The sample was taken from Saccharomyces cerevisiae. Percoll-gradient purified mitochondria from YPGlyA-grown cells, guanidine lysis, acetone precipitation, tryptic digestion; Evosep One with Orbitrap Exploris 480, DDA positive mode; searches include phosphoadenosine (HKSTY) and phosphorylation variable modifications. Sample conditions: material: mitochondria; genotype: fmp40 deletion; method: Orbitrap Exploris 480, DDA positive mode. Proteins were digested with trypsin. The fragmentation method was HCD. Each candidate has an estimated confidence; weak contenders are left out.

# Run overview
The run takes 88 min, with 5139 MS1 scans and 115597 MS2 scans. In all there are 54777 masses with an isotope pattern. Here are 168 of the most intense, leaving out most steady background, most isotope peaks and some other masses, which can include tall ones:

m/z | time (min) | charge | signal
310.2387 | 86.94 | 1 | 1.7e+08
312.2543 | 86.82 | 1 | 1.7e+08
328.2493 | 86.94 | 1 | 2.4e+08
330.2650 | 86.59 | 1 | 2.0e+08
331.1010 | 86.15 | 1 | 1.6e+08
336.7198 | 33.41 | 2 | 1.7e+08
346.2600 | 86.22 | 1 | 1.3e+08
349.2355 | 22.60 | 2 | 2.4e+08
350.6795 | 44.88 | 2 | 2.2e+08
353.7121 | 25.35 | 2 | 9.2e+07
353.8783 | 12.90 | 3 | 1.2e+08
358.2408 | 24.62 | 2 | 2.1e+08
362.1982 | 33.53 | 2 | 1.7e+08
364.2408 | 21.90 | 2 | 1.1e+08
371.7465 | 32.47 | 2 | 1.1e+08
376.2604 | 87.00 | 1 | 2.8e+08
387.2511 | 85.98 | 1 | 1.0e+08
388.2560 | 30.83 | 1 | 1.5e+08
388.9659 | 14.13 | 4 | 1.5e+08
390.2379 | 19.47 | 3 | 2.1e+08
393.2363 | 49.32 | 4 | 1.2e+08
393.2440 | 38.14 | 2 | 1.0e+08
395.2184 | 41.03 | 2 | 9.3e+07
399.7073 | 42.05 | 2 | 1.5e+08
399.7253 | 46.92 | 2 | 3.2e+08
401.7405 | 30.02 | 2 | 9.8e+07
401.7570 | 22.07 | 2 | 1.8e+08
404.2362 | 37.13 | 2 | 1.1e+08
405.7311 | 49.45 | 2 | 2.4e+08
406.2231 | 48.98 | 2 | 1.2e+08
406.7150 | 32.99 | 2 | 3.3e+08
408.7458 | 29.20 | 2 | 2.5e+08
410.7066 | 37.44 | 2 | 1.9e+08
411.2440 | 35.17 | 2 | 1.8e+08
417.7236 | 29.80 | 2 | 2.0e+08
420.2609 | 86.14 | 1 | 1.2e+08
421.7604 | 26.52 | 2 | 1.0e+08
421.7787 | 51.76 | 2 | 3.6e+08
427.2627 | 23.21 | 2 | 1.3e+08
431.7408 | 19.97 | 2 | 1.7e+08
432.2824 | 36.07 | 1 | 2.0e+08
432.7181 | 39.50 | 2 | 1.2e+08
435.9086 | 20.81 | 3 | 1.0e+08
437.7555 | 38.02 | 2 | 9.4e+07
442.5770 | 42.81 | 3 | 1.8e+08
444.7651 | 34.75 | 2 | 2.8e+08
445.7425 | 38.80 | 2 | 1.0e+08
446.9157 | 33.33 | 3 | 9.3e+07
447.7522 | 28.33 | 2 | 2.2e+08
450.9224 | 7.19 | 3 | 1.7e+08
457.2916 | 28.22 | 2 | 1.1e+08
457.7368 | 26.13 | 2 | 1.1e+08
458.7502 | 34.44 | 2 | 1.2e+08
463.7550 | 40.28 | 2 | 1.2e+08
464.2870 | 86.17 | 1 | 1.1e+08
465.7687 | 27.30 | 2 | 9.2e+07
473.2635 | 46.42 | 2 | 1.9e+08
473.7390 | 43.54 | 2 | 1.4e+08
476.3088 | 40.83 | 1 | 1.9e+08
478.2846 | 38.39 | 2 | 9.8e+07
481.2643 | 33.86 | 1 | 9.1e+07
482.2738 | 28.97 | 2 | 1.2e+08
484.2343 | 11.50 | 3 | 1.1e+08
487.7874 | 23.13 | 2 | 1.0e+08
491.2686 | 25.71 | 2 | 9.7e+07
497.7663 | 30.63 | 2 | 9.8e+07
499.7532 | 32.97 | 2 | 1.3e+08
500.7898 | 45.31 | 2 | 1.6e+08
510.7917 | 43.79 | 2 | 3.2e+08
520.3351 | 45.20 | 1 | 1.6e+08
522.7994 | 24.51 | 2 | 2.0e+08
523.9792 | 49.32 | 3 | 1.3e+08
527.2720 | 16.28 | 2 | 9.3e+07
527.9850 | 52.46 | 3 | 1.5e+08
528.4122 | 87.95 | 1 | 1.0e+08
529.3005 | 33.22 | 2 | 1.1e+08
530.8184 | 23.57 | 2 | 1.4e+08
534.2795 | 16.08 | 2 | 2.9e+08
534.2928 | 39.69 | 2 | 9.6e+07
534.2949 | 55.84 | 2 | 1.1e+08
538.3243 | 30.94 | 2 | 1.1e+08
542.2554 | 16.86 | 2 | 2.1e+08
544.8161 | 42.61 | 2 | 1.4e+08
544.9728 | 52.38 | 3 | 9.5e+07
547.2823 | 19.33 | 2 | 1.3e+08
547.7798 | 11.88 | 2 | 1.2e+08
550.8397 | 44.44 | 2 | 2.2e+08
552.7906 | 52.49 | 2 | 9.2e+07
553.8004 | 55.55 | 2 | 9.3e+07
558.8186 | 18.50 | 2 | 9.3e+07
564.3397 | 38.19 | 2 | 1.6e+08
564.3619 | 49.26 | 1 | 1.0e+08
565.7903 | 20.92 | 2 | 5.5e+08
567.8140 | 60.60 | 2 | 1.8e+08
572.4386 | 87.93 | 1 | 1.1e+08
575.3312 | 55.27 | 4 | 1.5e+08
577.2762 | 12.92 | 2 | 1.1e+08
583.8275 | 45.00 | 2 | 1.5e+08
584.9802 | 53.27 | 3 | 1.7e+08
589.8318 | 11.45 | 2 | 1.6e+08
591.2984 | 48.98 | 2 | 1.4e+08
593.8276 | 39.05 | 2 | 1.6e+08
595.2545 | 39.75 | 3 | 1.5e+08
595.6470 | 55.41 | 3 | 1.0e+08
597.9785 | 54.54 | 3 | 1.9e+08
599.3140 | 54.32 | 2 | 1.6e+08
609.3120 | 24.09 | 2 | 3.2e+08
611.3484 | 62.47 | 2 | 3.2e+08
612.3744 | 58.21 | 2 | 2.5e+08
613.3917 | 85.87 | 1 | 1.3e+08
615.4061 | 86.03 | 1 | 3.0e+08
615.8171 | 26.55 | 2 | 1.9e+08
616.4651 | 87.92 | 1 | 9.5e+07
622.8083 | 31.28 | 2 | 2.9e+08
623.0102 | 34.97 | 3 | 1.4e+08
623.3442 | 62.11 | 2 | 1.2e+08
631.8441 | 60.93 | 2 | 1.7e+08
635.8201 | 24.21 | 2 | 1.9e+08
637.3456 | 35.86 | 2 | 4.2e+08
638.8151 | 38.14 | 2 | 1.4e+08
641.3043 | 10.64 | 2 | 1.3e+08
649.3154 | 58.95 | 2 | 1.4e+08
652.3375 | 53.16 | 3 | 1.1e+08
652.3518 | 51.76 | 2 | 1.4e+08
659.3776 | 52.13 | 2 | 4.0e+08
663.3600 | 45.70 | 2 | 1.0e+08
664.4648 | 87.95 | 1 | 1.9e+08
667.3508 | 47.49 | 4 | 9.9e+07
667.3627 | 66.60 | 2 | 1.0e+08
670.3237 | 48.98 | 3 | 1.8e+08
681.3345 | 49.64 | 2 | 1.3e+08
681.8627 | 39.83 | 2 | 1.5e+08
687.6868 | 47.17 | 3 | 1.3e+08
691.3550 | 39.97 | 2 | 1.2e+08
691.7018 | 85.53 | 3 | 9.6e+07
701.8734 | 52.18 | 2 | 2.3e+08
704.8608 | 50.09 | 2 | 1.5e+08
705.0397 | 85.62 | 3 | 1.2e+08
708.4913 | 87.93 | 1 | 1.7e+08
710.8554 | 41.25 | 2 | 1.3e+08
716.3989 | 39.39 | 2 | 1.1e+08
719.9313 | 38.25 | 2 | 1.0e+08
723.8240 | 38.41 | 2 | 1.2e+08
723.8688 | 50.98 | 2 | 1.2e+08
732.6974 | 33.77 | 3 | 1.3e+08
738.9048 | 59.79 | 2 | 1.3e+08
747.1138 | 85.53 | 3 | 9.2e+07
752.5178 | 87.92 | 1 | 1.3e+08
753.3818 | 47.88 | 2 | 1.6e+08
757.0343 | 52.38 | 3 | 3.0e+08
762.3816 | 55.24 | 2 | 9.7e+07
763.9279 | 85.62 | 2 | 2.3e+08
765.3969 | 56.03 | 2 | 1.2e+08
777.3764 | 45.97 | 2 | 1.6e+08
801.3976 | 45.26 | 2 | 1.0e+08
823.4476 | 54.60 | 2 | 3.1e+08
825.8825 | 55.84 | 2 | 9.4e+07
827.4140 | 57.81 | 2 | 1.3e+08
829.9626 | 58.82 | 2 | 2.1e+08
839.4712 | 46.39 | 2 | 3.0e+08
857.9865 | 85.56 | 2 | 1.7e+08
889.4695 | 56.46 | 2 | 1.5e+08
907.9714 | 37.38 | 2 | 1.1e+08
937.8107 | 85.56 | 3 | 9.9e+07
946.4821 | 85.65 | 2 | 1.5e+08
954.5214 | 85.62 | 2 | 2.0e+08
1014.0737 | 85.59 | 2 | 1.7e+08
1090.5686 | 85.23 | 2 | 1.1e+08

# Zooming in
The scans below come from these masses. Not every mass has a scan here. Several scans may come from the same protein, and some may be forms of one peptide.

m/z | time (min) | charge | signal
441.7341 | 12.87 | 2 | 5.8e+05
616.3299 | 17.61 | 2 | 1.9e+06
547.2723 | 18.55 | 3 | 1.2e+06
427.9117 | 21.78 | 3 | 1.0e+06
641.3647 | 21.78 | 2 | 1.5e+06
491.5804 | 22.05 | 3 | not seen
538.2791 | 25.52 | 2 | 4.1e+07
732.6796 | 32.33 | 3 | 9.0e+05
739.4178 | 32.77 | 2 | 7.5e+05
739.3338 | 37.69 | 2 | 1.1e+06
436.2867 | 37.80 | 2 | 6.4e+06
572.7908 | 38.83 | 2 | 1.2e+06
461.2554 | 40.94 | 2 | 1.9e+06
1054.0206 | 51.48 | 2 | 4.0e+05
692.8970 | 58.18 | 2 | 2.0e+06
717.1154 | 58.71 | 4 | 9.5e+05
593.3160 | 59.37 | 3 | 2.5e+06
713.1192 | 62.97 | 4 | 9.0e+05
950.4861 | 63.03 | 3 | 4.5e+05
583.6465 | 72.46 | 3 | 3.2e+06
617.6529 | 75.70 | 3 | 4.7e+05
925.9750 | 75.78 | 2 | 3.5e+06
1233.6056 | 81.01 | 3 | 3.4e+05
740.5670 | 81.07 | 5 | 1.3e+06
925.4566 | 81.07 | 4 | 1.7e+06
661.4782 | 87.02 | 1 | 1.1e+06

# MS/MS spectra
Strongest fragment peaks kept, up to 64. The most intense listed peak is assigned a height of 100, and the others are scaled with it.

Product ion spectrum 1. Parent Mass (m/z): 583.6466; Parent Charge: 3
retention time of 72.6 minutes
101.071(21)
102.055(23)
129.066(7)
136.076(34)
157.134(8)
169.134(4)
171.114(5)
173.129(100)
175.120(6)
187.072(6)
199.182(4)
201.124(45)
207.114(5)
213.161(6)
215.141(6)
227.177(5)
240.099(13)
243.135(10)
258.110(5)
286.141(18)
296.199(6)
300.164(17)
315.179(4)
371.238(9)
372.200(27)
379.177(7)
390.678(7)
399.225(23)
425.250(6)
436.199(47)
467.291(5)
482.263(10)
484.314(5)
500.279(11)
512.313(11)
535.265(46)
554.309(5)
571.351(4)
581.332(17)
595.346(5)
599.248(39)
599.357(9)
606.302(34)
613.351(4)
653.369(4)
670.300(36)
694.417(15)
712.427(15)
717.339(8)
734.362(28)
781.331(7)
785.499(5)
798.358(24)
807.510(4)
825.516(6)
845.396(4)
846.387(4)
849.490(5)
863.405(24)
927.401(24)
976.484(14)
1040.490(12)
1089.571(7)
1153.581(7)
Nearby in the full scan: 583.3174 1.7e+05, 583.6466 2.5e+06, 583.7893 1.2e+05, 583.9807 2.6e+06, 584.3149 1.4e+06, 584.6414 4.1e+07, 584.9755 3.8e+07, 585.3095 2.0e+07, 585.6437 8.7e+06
Peptide call: AIEDAIESAPVVLFM(ox)K (prob. 60%) / anything else (prob. 40%)
Source protein: Monothiol glutaredoxin-5, mitochondrial (GRX5, Q02784), if the peptide is right
Fragment matches:
mz,ion
102.055,E immonium
157.134,a2
425.250,y7(2+)
554.309,y4
653.369,y5
849.490,y7

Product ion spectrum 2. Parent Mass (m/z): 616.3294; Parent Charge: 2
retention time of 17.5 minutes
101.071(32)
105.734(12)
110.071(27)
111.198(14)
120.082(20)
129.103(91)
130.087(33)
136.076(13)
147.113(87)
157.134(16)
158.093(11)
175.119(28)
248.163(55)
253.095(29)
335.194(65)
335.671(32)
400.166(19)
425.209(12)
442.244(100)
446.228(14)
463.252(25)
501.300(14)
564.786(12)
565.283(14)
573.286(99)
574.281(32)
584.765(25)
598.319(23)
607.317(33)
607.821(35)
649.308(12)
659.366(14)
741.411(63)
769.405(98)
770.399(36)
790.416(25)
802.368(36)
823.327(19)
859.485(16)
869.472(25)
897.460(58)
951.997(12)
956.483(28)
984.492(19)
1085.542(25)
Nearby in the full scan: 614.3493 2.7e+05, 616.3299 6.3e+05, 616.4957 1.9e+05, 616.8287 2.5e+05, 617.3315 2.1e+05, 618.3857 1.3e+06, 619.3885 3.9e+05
Peptide call: RGLDMPVQSTK (prob. 99%)
Source protein: Large ribosomal subunit protein mL58 (MRPL20, P22354)
Fragment matches:
mz,ion
101.071,Q immonium
129.103,y1-H2O
130.087,y1-NH3
147.113,y1
248.163,y2
335.194,y3
335.671,b6(2+)
425.209,b4-NH3
442.244,b4
446.228,y4-NH3
463.252,y4
573.286,b5
607.317,precursor-H2O(2+)
607.821,precursor-NH3(2+)
659.366,y6
741.411,a7
769.405,b7
790.416,y7
869.472,a8
897.460,b8
984.492,b9
1085.542,b10

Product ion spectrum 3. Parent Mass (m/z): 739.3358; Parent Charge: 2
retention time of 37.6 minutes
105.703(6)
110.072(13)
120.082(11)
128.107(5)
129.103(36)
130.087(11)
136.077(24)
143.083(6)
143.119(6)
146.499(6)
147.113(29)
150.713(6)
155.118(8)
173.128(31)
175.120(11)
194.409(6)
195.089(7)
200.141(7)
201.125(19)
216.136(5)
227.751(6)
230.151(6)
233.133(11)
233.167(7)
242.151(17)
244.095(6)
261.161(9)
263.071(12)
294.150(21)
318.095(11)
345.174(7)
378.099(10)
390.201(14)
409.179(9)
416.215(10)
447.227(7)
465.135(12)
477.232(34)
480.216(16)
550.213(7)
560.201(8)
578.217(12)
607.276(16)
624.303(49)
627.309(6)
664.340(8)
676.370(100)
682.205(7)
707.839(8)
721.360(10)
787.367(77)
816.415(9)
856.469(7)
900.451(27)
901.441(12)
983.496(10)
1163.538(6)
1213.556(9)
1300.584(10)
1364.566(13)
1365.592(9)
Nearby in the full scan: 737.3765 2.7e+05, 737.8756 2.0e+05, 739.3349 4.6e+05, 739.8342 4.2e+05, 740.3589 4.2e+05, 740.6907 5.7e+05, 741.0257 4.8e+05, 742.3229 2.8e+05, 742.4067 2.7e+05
Peptide call: LSDDM(ox)IYFSNEK (prob. 99%)
Source protein: Ubiquinone biosynthesis protein COQ9, mitochondrial (COQ9, Q05779)
Fragment matches:
mz,ion
120.082,F immonium
129.103,y1-H2O
130.087,y1-NH3
136.077,Y immonium
147.113,y1
173.128,a2
201.125,b2
244.095,int(NE)
263.071,int(DM(ox))
318.095,int(SDD)
378.099,int(DDM(ox))
390.201,y3
477.232,y4
560.201,b5-H2O
578.217,b5
607.276,y5-NH3
624.303,y5
787.367,y6
900.451,y7
983.496,y8-CH4SO
1300.584,y11-CH4SO
1364.566,y11

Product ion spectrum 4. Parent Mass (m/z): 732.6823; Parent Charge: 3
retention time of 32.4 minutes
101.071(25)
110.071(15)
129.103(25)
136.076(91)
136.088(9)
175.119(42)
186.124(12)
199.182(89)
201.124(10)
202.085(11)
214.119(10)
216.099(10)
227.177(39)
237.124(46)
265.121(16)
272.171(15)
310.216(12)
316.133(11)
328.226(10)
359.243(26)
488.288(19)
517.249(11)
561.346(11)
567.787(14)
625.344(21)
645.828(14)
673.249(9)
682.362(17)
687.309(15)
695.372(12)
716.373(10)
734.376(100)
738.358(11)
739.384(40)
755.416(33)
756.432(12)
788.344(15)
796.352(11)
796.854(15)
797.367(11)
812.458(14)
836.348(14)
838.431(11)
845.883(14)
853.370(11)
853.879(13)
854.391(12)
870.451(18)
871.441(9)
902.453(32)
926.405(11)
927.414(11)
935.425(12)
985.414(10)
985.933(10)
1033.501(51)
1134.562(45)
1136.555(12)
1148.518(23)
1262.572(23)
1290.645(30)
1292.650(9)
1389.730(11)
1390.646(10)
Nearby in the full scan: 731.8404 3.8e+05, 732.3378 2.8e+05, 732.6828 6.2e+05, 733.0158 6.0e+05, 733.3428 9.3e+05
Peptide call: ILTYNSNQNDMYNHEALR (prob. 99%)
Source protein: Glutamyl-tRNA(Gln) amidotransferase subunit B, mitochondrial (PET112, P33893)
Fragment matches:
mz,ion
101.071,Q immonium
110.071,H immonium
136.076,Y immonium
175.119,y1
199.182,a2
202.085,int(NS)
227.177,b2
237.124,int(TY-CO)
265.121,int(TY)
310.216,b3-H2O
328.226,b3
359.243,y3
488.288,y4
517.249,y8(2+)
625.344,y5
687.309,y11-NH3(2+)
739.384,y6
796.352,y13(2+)
796.854,y13(2+) isotope
845.883,b14-H2O(2+)
853.370,y14(2+)
853.879,y14(2+) isotope
902.453,y7
926.405,y15-NH3(2+)
985.414,y16(2+)
1033.501,y8
1148.518,y9
1262.572,y10

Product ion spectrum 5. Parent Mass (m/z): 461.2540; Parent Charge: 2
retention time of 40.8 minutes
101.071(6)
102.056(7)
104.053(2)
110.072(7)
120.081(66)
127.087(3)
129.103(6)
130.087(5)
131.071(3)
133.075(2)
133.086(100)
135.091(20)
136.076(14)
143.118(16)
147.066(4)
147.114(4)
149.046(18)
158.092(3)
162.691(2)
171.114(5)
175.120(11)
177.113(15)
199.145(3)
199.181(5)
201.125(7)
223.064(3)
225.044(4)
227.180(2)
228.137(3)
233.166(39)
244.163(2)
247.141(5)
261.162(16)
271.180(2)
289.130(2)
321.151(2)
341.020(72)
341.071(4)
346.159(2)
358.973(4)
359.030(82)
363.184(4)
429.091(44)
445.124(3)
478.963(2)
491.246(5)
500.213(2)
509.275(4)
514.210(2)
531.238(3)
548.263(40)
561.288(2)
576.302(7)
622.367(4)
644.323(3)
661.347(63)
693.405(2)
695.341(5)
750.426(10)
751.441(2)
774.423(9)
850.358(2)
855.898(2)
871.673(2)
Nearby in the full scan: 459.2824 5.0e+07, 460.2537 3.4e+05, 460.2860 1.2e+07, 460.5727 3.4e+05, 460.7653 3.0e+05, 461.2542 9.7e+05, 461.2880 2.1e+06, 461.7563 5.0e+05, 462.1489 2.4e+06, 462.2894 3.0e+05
Peptide call: FLIGQGMR (prob. 99%)
Source protein: Glutamyl-tRNA(Gln) amidotransferase subunit B, mitochondrial (PET112, P33893)
Fragment matches:
mz,ion
101.071,Q immonium
104.053,M immonium
120.081,F immonium
158.092,y1-NH3
175.120,y1
233.166,a2
261.162,b2
289.130,y2-NH3
346.159,y3-NH3
363.184,y3
491.246,y4
531.238,y5-NH3
548.263,y5
644.323,y6-NH3
661.347,y6
774.423,y7

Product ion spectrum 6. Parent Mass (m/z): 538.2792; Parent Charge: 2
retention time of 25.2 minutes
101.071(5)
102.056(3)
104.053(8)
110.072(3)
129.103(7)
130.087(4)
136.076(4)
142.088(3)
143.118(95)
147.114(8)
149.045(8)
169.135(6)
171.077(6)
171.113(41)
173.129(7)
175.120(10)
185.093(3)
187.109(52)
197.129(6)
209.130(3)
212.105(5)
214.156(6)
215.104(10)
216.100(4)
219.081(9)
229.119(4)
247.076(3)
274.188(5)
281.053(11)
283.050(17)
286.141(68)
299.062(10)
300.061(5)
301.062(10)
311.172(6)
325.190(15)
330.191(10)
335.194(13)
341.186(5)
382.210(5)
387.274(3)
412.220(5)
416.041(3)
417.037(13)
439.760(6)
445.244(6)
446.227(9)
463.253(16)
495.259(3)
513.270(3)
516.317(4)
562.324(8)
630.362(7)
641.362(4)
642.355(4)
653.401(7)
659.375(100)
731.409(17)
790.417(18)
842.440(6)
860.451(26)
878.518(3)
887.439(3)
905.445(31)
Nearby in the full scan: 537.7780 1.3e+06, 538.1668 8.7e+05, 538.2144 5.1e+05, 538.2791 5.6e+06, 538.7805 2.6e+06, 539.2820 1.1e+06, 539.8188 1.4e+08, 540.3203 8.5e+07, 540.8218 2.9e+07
Against scan 2, this peptide measures about 156.10 Da lighter. Recurring here: that scan's y1, y3, y4, y6 and y7. Shifted by that mass: that scan's b4 to 286.141 (b3 here).
Peptide call: GLDMPVQSTK (prob. 99%)
Source protein: Large ribosomal subunit protein mL58 (MRPL20, P22354)
Fragment matches:
mz,ion
101.071,Q immonium
104.053,M immonium
129.103,y1-H2O
130.087,y1-NH3
143.118,a2
147.114,y1
169.135,int(PV-CO)
171.113,b2
197.129,int(PV)
216.100,int(QS)
219.081,int(DM-CO)
229.119,int(LD)
247.076,int(DM)
286.141,b3
325.190,int(PVQ)
330.191,y6(2+)
335.194,y3
412.220,int(PVQS)
445.244,y4-H2O
446.227,y4-NH3
463.253,y4
513.270,int(PVQST)
562.324,y5
641.362,y6-H2O
642.355,y6-NH3
659.375,y6
790.417,y7
887.439,y8-H2O
905.445,y8
Probably mixed in: DVETNELVR/2 at m/z 537.78, with y1 175.120, b2 215.104, y2 274.188, y3 387.274, y4 516.317, y5 630.362, y6 731.409, y7 860.451

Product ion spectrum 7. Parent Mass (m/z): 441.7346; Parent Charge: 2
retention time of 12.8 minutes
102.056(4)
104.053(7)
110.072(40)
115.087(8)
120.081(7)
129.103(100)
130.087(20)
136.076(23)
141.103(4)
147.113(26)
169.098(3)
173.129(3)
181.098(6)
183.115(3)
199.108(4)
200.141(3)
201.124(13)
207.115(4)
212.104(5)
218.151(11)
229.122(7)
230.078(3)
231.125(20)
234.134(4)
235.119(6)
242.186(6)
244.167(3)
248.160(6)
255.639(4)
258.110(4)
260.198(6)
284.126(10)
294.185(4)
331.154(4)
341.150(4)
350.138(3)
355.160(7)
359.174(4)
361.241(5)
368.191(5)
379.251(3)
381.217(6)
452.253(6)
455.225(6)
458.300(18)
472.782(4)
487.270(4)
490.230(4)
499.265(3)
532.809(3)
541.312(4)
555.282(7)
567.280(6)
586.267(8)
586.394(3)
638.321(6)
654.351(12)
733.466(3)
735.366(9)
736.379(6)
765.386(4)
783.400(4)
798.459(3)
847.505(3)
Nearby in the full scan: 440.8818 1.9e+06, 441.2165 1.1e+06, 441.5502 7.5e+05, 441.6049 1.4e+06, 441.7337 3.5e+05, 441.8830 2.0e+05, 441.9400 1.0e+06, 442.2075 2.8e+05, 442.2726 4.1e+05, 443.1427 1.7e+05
Peptide call: VEVGSYTK (prob. 99%)
Source protein: 3-methyl-2-oxobutanoate hydroxymethyltransferase (ECM31, P38122)
Fragment matches:
mz,ion
102.056,E immonium
129.103,y1-H2O
130.087,y1-NH3
136.076,Y immonium
147.113,y1
201.124,a2
229.122,b2
248.160,y2
555.282,y5
654.351,y6
765.386,y7-H2O
783.400,y7
Probably mixed in: DNKPMPADAYAK/3 at m/z 440.88, with y2 218.151, b2 230.078, y3 381.217, y4 452.253, y5 567.280, b5 586.267, y6 638.321

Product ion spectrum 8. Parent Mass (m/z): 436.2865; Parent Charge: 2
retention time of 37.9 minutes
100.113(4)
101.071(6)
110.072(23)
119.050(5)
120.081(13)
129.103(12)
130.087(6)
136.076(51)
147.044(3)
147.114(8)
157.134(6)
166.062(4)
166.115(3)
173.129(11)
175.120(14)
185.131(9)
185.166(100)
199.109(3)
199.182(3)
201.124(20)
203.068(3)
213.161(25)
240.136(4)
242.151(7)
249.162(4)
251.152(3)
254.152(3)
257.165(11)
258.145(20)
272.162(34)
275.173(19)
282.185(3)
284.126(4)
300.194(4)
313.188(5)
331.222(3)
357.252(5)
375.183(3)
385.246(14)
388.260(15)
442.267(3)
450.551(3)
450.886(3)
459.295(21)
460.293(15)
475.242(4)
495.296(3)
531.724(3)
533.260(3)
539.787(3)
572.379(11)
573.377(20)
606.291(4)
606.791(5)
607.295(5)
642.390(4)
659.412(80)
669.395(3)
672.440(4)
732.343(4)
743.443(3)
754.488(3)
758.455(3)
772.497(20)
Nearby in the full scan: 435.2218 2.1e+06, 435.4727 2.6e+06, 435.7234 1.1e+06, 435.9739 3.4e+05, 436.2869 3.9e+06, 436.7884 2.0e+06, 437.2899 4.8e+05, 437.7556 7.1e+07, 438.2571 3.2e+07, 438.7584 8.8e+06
Peptide call: VLSLALQK (prob. 99%)
Source protein: Ubiquinone biosynthesis protein COQ9, mitochondrial (COQ9, Q05779)
Fragment matches:
mz,ion
101.071,Q immonium
129.103,y1-H2O
130.087,y1-NH3
147.114,y1
157.134,int(LA-CO)
173.129,int(LS-CO)
185.131,int(LA)
185.166,a2
201.124,int(LS)
213.161,b2
242.151,int(LQ)
254.152,int(SLA-H2O)
258.145,y2-NH3
272.162,int(SLA)
275.173,y2
282.185,b3-H2O
300.194,b3
313.188,int(ALQ)
385.246,int(LSLA)
388.260,y3
442.267,y4-NH3
459.295,y4
572.379,y5
642.390,y6-NH3
659.412,y6
754.488,y7-H2O
772.497,y7

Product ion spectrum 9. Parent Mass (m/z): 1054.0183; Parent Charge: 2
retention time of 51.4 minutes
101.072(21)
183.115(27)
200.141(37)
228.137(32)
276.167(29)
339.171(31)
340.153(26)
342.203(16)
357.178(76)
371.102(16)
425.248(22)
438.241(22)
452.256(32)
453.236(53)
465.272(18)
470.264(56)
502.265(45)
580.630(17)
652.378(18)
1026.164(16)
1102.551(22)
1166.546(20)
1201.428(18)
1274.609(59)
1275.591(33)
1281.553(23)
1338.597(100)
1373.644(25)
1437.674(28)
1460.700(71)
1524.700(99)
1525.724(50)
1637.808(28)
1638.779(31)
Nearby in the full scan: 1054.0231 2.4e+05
Peptide call: QVELISVGDTSSLM(ox)EPETR (prob. 99%)
Source protein: Glutamyl-tRNA(Gln) amidotransferase subunit B, mitochondrial (PET112, P33893)
Fragment matches:
mz,ion
101.072,a1
200.141,a2
228.137,b2
276.167,y2
339.171,b3-H2O
340.153,b3-NH3
342.203,int(VEL)
357.178,b3
452.256,b4-H2O
453.236,b4-NH3
470.264,b4
502.265,y4
652.378,b6-H2O
1102.551,y10-CH4SO
1166.546,y10
1281.553,y11
1338.597,y12
1437.674,y13
1460.700,y14-CH4SO
1524.700,y14
1637.808,y15

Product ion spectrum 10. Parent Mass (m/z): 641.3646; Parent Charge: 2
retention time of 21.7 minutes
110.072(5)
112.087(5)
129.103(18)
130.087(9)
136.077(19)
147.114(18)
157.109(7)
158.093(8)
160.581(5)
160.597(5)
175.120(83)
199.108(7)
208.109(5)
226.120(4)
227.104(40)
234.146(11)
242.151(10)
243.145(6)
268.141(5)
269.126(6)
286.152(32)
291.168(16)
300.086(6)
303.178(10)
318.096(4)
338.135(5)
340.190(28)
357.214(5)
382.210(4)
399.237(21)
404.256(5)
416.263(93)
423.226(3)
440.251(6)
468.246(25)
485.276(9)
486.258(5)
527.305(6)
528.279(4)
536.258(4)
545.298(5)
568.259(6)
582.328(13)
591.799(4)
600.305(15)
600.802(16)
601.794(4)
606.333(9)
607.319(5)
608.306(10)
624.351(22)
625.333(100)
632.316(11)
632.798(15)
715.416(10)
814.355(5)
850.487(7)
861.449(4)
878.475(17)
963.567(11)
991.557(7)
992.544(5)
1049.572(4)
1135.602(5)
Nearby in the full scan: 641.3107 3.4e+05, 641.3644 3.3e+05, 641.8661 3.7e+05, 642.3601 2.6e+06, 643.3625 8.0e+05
Peptide call: RLAVSSTYIGSK (prob. 90%)
Source protein: Ubiquinone biosynthesis protein COQ9, mitochondrial (COQ9, Q05779)
Fragment matches:
mz,ion
112.087,R-NH3 immonium
129.103,y1-H2O
130.087,y1-NH3
136.077,Y immonium
147.114,y1
234.146,y2
291.168,y3
404.256,y4
715.416,b7
850.487,a8
861.449,b8-NH3
878.475,b8
963.567,a9
991.557,b9
1135.602,b11

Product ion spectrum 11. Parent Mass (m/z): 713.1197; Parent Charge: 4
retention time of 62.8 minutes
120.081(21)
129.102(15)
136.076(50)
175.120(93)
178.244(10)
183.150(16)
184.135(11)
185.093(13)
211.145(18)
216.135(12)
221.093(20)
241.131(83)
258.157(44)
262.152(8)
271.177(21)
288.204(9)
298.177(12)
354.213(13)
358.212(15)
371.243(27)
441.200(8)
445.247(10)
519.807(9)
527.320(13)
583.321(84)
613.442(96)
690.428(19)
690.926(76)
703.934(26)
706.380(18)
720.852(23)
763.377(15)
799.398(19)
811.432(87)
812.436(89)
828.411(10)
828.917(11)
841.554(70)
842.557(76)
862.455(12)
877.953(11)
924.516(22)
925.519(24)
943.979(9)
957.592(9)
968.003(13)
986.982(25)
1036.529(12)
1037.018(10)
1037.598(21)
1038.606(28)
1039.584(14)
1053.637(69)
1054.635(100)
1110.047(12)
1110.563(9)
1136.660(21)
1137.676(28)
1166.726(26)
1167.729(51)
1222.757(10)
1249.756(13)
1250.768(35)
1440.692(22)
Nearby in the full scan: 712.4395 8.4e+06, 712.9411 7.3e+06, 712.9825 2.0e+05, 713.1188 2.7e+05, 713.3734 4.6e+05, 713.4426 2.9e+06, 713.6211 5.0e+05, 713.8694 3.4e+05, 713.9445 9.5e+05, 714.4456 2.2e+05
Peptide call: YGISPLFVSMVSKPSEQHVQIMESR (prob. 90%)
Source protein: Large ribosomal subunit protein mL58 (MRPL20, P22354)
Fragment matches:
mz,ion
120.081,F immonium
136.076,Y immonium
175.120,y1
221.093,b2
262.152,y2
720.852,y12(2+)
763.377,y6
828.411,y14(2+)
828.917,y14(2+) isotope
862.455,y7
877.953,y15(2+)
986.982,y17(2+)
1036.529,y18(2+)
1110.047,y19(2+)
1440.692,y12

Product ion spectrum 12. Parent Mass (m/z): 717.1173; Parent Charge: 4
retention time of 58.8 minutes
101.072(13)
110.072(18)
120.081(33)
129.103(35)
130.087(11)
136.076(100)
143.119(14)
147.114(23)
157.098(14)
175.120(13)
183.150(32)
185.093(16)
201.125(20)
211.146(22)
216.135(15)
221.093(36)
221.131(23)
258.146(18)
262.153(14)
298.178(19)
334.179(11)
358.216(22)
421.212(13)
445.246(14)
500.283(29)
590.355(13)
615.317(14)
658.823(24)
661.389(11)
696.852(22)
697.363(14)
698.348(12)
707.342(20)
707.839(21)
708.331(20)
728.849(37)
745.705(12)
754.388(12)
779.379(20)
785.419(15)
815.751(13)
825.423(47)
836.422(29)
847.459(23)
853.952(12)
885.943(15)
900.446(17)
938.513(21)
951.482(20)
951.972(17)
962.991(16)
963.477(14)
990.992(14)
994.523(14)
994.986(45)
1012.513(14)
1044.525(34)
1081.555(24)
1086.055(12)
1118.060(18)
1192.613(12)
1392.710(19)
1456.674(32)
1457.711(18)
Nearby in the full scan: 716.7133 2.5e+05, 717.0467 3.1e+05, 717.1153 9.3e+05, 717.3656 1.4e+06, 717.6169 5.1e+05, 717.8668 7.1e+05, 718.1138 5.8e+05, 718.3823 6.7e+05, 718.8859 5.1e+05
Compared with scan 11, this peptide measures about 15.99 Da heavier. Shared peaks include that scan's b2, y1 and y2. Shifted by that mass, divided by the ion's charge: scan 11's y6 to 779.379, y12 to 1456.674, y12(2+) to 728.849, y14(2+) to 836.422, y15(2+) to 885.943.
Peptide call: YGISPLFVSMVSKPSEQHVQIM(ox)ESR (prob. 99%)
Source protein: Large ribosomal subunit protein mL58 (MRPL20, P22354)
Fragment matches:
mz,ion
101.072,Q immonium
110.072,H immonium
120.081,F immonium
136.076,Y immonium
157.098,int(SP-CO)
175.120,y1
183.150,int(PL-CO)
185.093,int(SP)
201.125,int(IS)
211.146,int(PL)
216.135,int(SK)
221.093,b2
258.146,int(GIS)
262.153,y2
298.178,int(ISP)
334.179,b3
358.216,int(PLF)
421.212,b4
445.246,int(SPLF)
696.852,y12-CH4SO(2+)
728.849,y12(2+)
745.705,y19(3+)
779.379,y6
815.751,y21(3+)
836.422,y14(2+)
853.952,y15-CH4SO(2+)
885.943,y15(2+)
951.482,y16(2+)
962.991,y17-CH4SO(2+)
994.523,b18(2+)
994.986,y17(2+)
1044.525,y18(2+)
1086.055,y19-CH4SO(2+)
1118.060,y19(2+)
1392.710,b13-NH3
1456.674,y12
Probably mixed in: NERPSIGALQSFDAALATGTK/3 at m/z 716.38, with y1 147.114, y6 590.355, y7 661.389, b6 697.363, b7 754.388, b8 825.423, y9 847.459, b9 938.513, y11 1081.555

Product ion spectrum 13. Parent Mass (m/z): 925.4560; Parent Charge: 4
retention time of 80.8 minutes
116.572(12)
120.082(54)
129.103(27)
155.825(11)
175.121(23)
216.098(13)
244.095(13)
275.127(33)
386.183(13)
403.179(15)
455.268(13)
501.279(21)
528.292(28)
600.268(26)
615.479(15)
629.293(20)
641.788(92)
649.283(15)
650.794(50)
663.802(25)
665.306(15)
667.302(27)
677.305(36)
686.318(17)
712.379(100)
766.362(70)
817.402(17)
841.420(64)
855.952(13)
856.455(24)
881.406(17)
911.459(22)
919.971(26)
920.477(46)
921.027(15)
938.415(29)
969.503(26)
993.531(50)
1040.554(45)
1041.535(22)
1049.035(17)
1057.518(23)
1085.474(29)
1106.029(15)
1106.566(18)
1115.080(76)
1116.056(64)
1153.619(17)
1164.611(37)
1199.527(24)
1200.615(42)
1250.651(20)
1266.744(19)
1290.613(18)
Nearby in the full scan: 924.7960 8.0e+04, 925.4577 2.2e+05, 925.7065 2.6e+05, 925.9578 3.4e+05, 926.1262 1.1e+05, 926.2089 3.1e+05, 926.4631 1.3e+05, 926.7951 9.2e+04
Peptide call: HHQTYVN(deam)GFNTAVDQFQELSDLLAKEPSPANAR (prob. 95%)
Source protein: Superoxide dismutase [Mn], mitochondrial (SOD2, P00447)
Fragment matches:
mz,ion
120.082,F immonium
175.121,y1
216.098,int(NT)
244.095,int(DQ)
275.127,b2
403.179,b3
528.292,y5
600.268,b10(2+)
641.788,b11-H2O(2+)
649.283,b5-H2O
650.794,b11(2+)
667.302,b5
677.305,b12-H2O(2+)
686.318,b12(2+)
712.379,y7
766.362,b6
841.420,y8
855.952,y16(2+)
856.455,y16(2+) isotope
881.406,b7
911.459,y17-NH3(2+)
919.971,y17(2+)
920.477,y17(2+) isotope
938.415,b8
969.503,y9
993.531,y18(2+)
1040.554,y10
1049.035,y19-NH3(2+)
1085.474,b9
1106.566,y20-NH3(2+)
1115.080,y20(2+)
1153.619,y11
1164.611,y21(2+)
1199.527,b10
1250.651,y23(2+)
1266.744,y12

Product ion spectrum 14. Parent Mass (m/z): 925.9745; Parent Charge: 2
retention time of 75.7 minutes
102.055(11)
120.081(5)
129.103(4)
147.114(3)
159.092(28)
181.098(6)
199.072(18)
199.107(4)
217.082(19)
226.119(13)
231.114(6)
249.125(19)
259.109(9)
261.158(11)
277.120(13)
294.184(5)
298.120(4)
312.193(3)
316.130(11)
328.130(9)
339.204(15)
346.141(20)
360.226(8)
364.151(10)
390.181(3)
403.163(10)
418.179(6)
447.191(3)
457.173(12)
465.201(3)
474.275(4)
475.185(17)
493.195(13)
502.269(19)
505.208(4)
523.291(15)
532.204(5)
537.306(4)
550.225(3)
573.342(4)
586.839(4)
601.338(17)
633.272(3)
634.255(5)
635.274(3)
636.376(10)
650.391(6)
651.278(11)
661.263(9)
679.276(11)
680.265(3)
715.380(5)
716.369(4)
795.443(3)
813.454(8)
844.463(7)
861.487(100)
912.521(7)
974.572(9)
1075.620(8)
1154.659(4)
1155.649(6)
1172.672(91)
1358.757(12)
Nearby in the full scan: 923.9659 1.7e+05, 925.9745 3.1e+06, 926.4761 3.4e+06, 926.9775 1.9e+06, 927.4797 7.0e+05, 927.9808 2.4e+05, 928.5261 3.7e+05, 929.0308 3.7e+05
Peptide call: EFSEWPTIPQLYVNK (prob. 99%)
Source protein: Monothiol glutaredoxin-5, mitochondrial (GRX5, Q02784)
Fragment matches:
mz,ion
102.055,a1
120.081,F immonium
129.103,y1-H2O
147.114,y1
159.092,W immonium
181.098,int(PT-H2O)
199.072,int(SE-H2O)
199.107,int(PT)
217.082,int(SE)
226.119,int(PQ)
249.125,a2
259.109,b2-H2O
261.158,y2
277.120,b2
294.184,int(PTI-H2O)
298.120,int(EW-H2O)
312.193,int(PTI)
316.130,int(EW)
339.204,int(IPQ)
346.141,b3-H2O
360.226,y3
364.151,b3
403.163,int(SEW)
465.201,a4
475.185,b4-H2O
493.195,b4
502.269,int(PQLY)
523.291,y4
537.306,int(PTIPQ)
586.839,y10(2+)
601.338,int(PQLYV)
636.376,y5
650.391,int(PTIPQL)
651.278,a5
661.263,b5-H2O
679.276,b5
715.380,int(PQLYVN)
844.463,y7-NH3
861.487,y7
974.572,y8
1075.620,y9
1154.659,y10-H2O
1155.649,y10-NH3
1172.672,y10
1358.757,y11

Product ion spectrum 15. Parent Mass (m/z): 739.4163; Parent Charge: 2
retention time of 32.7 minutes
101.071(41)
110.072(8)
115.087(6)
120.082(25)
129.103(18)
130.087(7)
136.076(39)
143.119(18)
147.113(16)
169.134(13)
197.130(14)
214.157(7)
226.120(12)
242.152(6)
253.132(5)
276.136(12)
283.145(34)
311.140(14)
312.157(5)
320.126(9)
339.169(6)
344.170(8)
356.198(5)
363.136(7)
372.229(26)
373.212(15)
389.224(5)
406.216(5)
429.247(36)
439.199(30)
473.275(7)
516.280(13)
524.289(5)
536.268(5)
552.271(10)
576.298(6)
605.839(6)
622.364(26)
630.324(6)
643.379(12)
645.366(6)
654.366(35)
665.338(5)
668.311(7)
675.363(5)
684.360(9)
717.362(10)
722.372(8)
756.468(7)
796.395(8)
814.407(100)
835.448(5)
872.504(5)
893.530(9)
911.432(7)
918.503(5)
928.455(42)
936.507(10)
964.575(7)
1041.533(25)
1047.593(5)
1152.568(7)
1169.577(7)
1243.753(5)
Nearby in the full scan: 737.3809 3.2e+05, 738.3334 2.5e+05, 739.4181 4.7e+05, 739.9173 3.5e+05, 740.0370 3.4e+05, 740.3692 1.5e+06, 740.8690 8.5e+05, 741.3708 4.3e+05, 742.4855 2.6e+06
Peptide call: GIPVM(ox)AHIGLTPQK (prob. 99%)
Source protein: 3-methyl-2-oxobutanoate hydroxymethyltransferase (ECM31, P38122)
Fragment matches:
mz,ion
101.071,Q immonium
110.072,H immonium
129.103,y1-H2O
130.087,y1-NH3
143.119,a2
147.113,y1
372.229,y3
473.275,y4
605.839,y11(2+)
622.364,y12-CH4SO(2+)
643.379,y6
645.366,y12-H2O(2+)
654.366,y12(2+)
722.372,b7
756.468,y7
835.448,b8
893.530,y8
964.575,y9
Probably mixed in: YFQLNPSNSPNAK/2 at m/z 740.37, with b2 311.140, y4 429.247, b3 439.199, y5 516.280, y6 630.324, y7 717.362, y8 814.407, y9 928.455, y10 1041.533

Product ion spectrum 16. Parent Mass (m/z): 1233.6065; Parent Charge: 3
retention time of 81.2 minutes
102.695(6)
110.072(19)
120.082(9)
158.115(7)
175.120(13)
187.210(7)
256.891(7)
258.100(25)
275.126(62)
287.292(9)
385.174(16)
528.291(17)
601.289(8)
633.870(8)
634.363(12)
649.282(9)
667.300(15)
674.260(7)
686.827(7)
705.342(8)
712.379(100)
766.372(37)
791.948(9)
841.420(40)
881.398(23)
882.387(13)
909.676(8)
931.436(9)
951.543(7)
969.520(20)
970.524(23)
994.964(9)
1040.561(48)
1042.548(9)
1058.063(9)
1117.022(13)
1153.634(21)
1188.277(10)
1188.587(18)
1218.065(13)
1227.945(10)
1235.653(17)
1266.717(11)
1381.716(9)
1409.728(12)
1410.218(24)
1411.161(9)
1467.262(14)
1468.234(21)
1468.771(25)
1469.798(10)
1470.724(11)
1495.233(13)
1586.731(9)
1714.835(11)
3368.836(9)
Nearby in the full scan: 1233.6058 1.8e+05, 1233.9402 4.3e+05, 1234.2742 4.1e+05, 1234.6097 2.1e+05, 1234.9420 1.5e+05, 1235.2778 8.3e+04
Same neutral mass as scan 13, at another charge and at about the same time. Shared peaks include scan 13's y1, y5, y7, y8, y9, y10, y11 and y12.
Peptide call: HHQTYVN(deam)GFNTAVDQFQELSDLLAKEPSPANAR (prob. 85%) / anything else (prob. 15%)
Source protein: Superoxide dismutase [Mn], mitochondrial (SOD2, P00447)
Fragment matches:
mz,ion
110.072,H immonium
120.082,F immonium
175.120,y1
275.126,b2
385.174,b3-H2O
528.291,y5
633.870,y12(2+)
649.282,b5-H2O
667.300,b5
712.379,y7
766.372,b6
841.420,y8
881.398,b7
969.520,y9
970.524,y9 isotope
994.964,b17(2+)
1040.561,y10
1153.634,y11
1227.945,precursor-NH3(3+)
1266.717,y12
1409.728,y26(2+)
1410.218,y26(2+) isotope
1468.771,y14

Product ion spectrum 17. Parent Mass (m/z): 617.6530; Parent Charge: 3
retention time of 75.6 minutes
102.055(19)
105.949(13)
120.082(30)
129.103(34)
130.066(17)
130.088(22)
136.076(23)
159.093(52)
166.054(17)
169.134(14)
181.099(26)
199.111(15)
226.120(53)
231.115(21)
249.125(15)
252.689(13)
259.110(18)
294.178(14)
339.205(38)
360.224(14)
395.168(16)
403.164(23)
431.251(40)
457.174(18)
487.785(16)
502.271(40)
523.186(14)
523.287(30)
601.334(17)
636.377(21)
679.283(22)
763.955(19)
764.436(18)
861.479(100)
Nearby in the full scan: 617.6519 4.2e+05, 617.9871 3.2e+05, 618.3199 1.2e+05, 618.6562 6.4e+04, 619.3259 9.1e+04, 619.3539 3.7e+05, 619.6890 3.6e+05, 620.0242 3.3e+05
Same neutral mass as scan 14, in a different charge state and at about the same time. Shared peaks include scan 14's b5, y3, y4, y5 and y7.
Peptide call: EFSEWPTIPQLYVNK (prob. 99%)
Source protein: Monothiol glutaredoxin-5, mitochondrial (GRX5, Q02784)
Fragment matches:
mz,ion
102.055,a1
120.082,F immonium
129.103,y1-H2O
130.088,y1-NH3
136.076,Y immonium
159.093,W immonium
226.120,int(PQ)
249.125,a2
259.110,b2-H2O
339.205,int(IPQ)
360.224,y3
403.164,int(SEW)
431.251,y7(2+)
487.785,y8(2+)
502.271,int(PQLY)
523.287,y4
601.334,int(PQLYV)
636.377,y5
679.283,b5
764.436,y6
861.479,y7

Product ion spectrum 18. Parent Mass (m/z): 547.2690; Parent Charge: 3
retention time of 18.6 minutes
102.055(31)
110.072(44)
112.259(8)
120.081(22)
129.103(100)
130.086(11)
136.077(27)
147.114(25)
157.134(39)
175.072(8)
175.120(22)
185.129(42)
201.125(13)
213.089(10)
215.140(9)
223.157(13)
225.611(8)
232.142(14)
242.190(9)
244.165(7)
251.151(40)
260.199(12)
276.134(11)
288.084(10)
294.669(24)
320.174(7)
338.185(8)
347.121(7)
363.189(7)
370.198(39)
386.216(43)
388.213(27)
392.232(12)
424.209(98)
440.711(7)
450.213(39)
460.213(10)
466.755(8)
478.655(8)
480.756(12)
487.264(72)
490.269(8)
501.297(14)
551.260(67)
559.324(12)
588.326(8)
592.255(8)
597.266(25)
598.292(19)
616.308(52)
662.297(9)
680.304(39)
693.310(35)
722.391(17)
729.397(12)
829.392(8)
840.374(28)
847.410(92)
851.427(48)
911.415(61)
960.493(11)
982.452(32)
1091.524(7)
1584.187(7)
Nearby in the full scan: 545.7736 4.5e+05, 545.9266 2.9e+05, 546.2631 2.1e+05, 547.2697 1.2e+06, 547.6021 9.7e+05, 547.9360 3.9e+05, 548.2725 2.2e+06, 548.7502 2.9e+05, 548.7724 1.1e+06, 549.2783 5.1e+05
Peptide call: HLHISSGDLETGAM(ox)R (prob. 99%)
Source protein: Glutamyl-tRNA(Gln) amidotransferase subunit B, mitochondrial (PET112, P33893)
Fragment matches:
mz,ion
102.055,E immonium
110.072,H immonium
175.120,y1
223.157,a2
225.611,y4(2+)
251.151,b2
276.134,y5(2+)
294.669,b5(2+)
338.185,b6(2+)
347.121,int(SSGD)
370.198,b3-H2O
386.216,y4-CH4SO
388.213,b3
424.209,b8(2+)
450.213,y4
480.756,b9(2+)
487.264,y5-CH4SO
501.297,b4
551.260,y5
588.326,b5
616.308,y6-CH4SO
662.297,y6-H2O
680.304,y6
729.397,y7-CH4SO
829.392,b8-H2O
847.410,b8
960.493,b9

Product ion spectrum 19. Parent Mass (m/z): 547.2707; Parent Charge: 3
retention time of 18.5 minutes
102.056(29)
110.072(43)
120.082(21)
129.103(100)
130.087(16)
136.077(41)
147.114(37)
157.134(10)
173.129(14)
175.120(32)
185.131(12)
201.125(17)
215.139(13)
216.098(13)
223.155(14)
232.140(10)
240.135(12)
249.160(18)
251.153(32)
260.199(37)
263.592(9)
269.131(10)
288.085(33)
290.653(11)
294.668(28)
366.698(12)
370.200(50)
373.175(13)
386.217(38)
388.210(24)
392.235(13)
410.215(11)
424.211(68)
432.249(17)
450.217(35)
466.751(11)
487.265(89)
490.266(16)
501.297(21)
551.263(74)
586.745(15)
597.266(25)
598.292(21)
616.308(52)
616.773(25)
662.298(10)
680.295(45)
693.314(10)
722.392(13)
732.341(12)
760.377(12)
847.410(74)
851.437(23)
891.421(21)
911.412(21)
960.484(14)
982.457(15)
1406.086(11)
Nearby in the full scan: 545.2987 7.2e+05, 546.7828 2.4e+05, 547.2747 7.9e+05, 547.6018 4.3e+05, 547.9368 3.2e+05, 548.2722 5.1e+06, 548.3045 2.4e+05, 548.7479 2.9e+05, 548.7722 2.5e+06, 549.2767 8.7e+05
The same precursor as scan 18 and at about the same time. The peaks in common include scan 18's b5(2+), b8, b8(2+), b9, y1, y4, y5 and y6.
Peptide call: HLHISSGDLETGAM(ox)R (prob. 99%)
Source protein: Glutamyl-tRNA(Gln) amidotransferase subunit B, mitochondrial (PET112, P33893)
Fragment matches:
mz,ion
102.056,E immonium
110.072,H immonium
175.120,y1
223.155,a2
251.153,b2
294.668,b5(2+)
366.698,b7(2+)
370.200,b3-H2O
373.175,int(SGDL)
386.217,y4-CH4SO
388.210,b3
424.211,b8(2+)
450.217,y4
487.265,y5-CH4SO
501.297,b4
551.263,y5
616.308,y6-CH4SO
662.298,y6-H2O
680.295,y6
847.410,b8
960.484,b9

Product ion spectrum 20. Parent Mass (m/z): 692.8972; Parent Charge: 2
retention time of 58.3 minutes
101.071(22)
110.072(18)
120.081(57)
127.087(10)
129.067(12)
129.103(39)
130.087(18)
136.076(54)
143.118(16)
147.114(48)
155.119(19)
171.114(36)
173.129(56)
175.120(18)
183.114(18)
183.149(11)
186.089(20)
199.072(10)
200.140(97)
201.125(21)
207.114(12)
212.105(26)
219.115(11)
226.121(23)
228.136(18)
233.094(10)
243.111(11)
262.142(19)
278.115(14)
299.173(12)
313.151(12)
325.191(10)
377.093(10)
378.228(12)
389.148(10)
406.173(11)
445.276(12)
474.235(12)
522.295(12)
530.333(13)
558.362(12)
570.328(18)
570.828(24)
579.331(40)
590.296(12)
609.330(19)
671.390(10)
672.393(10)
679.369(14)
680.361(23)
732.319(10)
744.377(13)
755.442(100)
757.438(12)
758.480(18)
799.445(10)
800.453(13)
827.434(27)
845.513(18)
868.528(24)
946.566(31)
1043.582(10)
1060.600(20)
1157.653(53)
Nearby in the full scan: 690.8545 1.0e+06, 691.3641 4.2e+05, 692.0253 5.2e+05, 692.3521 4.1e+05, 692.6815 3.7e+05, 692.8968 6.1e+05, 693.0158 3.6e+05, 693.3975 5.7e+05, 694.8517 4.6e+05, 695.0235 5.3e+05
Peptide call: NLPNTSSIINAIK (prob. 99%)
Source protein: Glutamyl-tRNA(Gln) amidotransferase subunit B, mitochondrial (PET112, P33893)
Fragment matches:
mz,ion
129.103,y1-H2O
130.087,y1-NH3
147.114,y1
200.140,a2
228.136,b2
299.173,int(INA)
313.151,int(PNT)
325.191,b3
445.276,y4
522.295,y10-NH3(2+)
558.362,y5
570.328,y11-H2O(2+)
570.828,y11-NH3(2+)
579.331,y11(2+)
758.480,y7
827.434,b8
845.513,y8
946.566,y9
1043.582,y10-NH3
1060.600,y10
1157.653,y11

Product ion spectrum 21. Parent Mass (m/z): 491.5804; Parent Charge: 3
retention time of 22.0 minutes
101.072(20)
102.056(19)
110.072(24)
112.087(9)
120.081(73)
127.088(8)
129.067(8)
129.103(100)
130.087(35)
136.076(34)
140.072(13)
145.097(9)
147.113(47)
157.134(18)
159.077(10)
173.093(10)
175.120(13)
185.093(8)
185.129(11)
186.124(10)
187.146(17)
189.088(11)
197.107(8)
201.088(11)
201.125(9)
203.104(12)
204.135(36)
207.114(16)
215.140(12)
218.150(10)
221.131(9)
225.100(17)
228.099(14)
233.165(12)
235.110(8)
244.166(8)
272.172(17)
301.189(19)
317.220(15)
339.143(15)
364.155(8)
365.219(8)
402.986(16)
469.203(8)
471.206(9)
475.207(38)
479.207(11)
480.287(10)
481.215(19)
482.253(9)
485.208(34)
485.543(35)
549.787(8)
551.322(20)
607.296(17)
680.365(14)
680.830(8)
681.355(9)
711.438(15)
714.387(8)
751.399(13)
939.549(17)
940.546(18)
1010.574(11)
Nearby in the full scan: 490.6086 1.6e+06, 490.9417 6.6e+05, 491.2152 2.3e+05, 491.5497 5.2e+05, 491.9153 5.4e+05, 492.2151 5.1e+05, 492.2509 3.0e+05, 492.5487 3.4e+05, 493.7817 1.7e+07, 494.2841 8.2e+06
Peptide call: SHNYKETFTFAK (prob. 99%)
Source protein: Ubiquinone biosynthesis protein COQ9, mitochondrial (COQ9, Q05779)
Fragment matches:
mz,ion
102.056,E immonium
110.072,H immonium
120.081,F immonium
129.103,y1-H2O
130.087,y1-NH3
136.076,Y immonium
147.113,y1
197.107,a2
201.125,y2-NH3
218.150,y2
225.100,b2
339.143,b3
365.219,y3
714.387,y6

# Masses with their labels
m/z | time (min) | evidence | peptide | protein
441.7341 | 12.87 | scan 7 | VEVGSYTK | ECM31
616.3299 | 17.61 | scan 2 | RGLDMPVQSTK | MRPL20
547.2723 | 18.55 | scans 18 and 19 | HLHISSGDLETGAM(ox)R | PET112
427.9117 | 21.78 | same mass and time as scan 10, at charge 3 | RLAVSSTYIGSK | COQ9
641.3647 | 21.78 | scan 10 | RLAVSSTYIGSK | COQ9
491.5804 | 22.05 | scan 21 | SHNYKETFTFAK | COQ9
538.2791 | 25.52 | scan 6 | GLDMPVQSTK | MRPL20
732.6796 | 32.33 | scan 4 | ILTYNSNQNDMYNHEALR | PET112
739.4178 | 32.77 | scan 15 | GIPVM(ox)AHIGLTPQK | ECM31
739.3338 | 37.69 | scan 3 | LSDDM(ox)IYFSNEK | COQ9
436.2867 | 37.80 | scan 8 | VLSLALQK | COQ9
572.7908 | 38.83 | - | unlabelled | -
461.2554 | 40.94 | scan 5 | FLIGQGMR | PET112
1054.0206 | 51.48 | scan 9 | QVELISVGDTSSLM(ox)EPETR | PET112
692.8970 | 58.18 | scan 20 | NLPNTSSIINAIK | PET112
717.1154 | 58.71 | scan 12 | YGISPLFVSMVSKPSEQHVQIM(ox)ESR | MRPL20
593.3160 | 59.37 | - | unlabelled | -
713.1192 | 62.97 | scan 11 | YGISPLFVSMVSKPSEQHVQIMESR | MRPL20
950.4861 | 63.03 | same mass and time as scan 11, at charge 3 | YGISPLFVSMVSKPSEQHVQIMESR | MRPL20
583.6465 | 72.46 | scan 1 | AIEDAIESAPVVLFM(ox)K (uncertain) | GRX5, if the peptide is right
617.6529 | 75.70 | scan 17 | EFSEWPTIPQLYVNK | GRX5
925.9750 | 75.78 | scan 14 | EFSEWPTIPQLYVNK | GRX5
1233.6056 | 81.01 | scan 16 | HHQTYVN(deam)GFNTAVDQFQELSDLLAKEPSPANAR | SOD2
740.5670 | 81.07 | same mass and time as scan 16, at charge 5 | HHQTYVN(deam)GFNTAVDQFQELSDLLAKEPSPANAR | SOD2
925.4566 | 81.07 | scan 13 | HHQTYVN(deam)GFNTAVDQFQELSDLLAKEPSPANAR | SOD2
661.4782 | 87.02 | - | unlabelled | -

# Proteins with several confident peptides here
- Scans 2, 6, 11 and 12: 3 peptides of Large ribosomal subunit protein mL58 (MRPL20, P22354). These scans cover residues 83-93 and 142-166 of its 195 residues.
- Scans 3, 8, 10 and 21: 4 peptides of Ubiquinone biosynthesis protein COQ9, mitochondrial (COQ9, Q05779). These scans cover residues 44-51, 170-181, 192-203 and 211-222 of its 260 residues.
- Scans 4, 5, 9, 18, 19 and 20: 5 peptides of Glutamyl-tRNA(Gln) amidotransferase subunit B, mitochondrial (PET112, P33893). These scans cover residues 212-226, 243-255, 261-279, 348-365 and 511-518 of its 541 residues.
- Scans 7 and 15: 2 peptides of 3-methyl-2-oxobutanoate hydroxymethyltransferase (ECM31, P38122). These scans cover residues 138-145 and 160-173 of its 312 residues.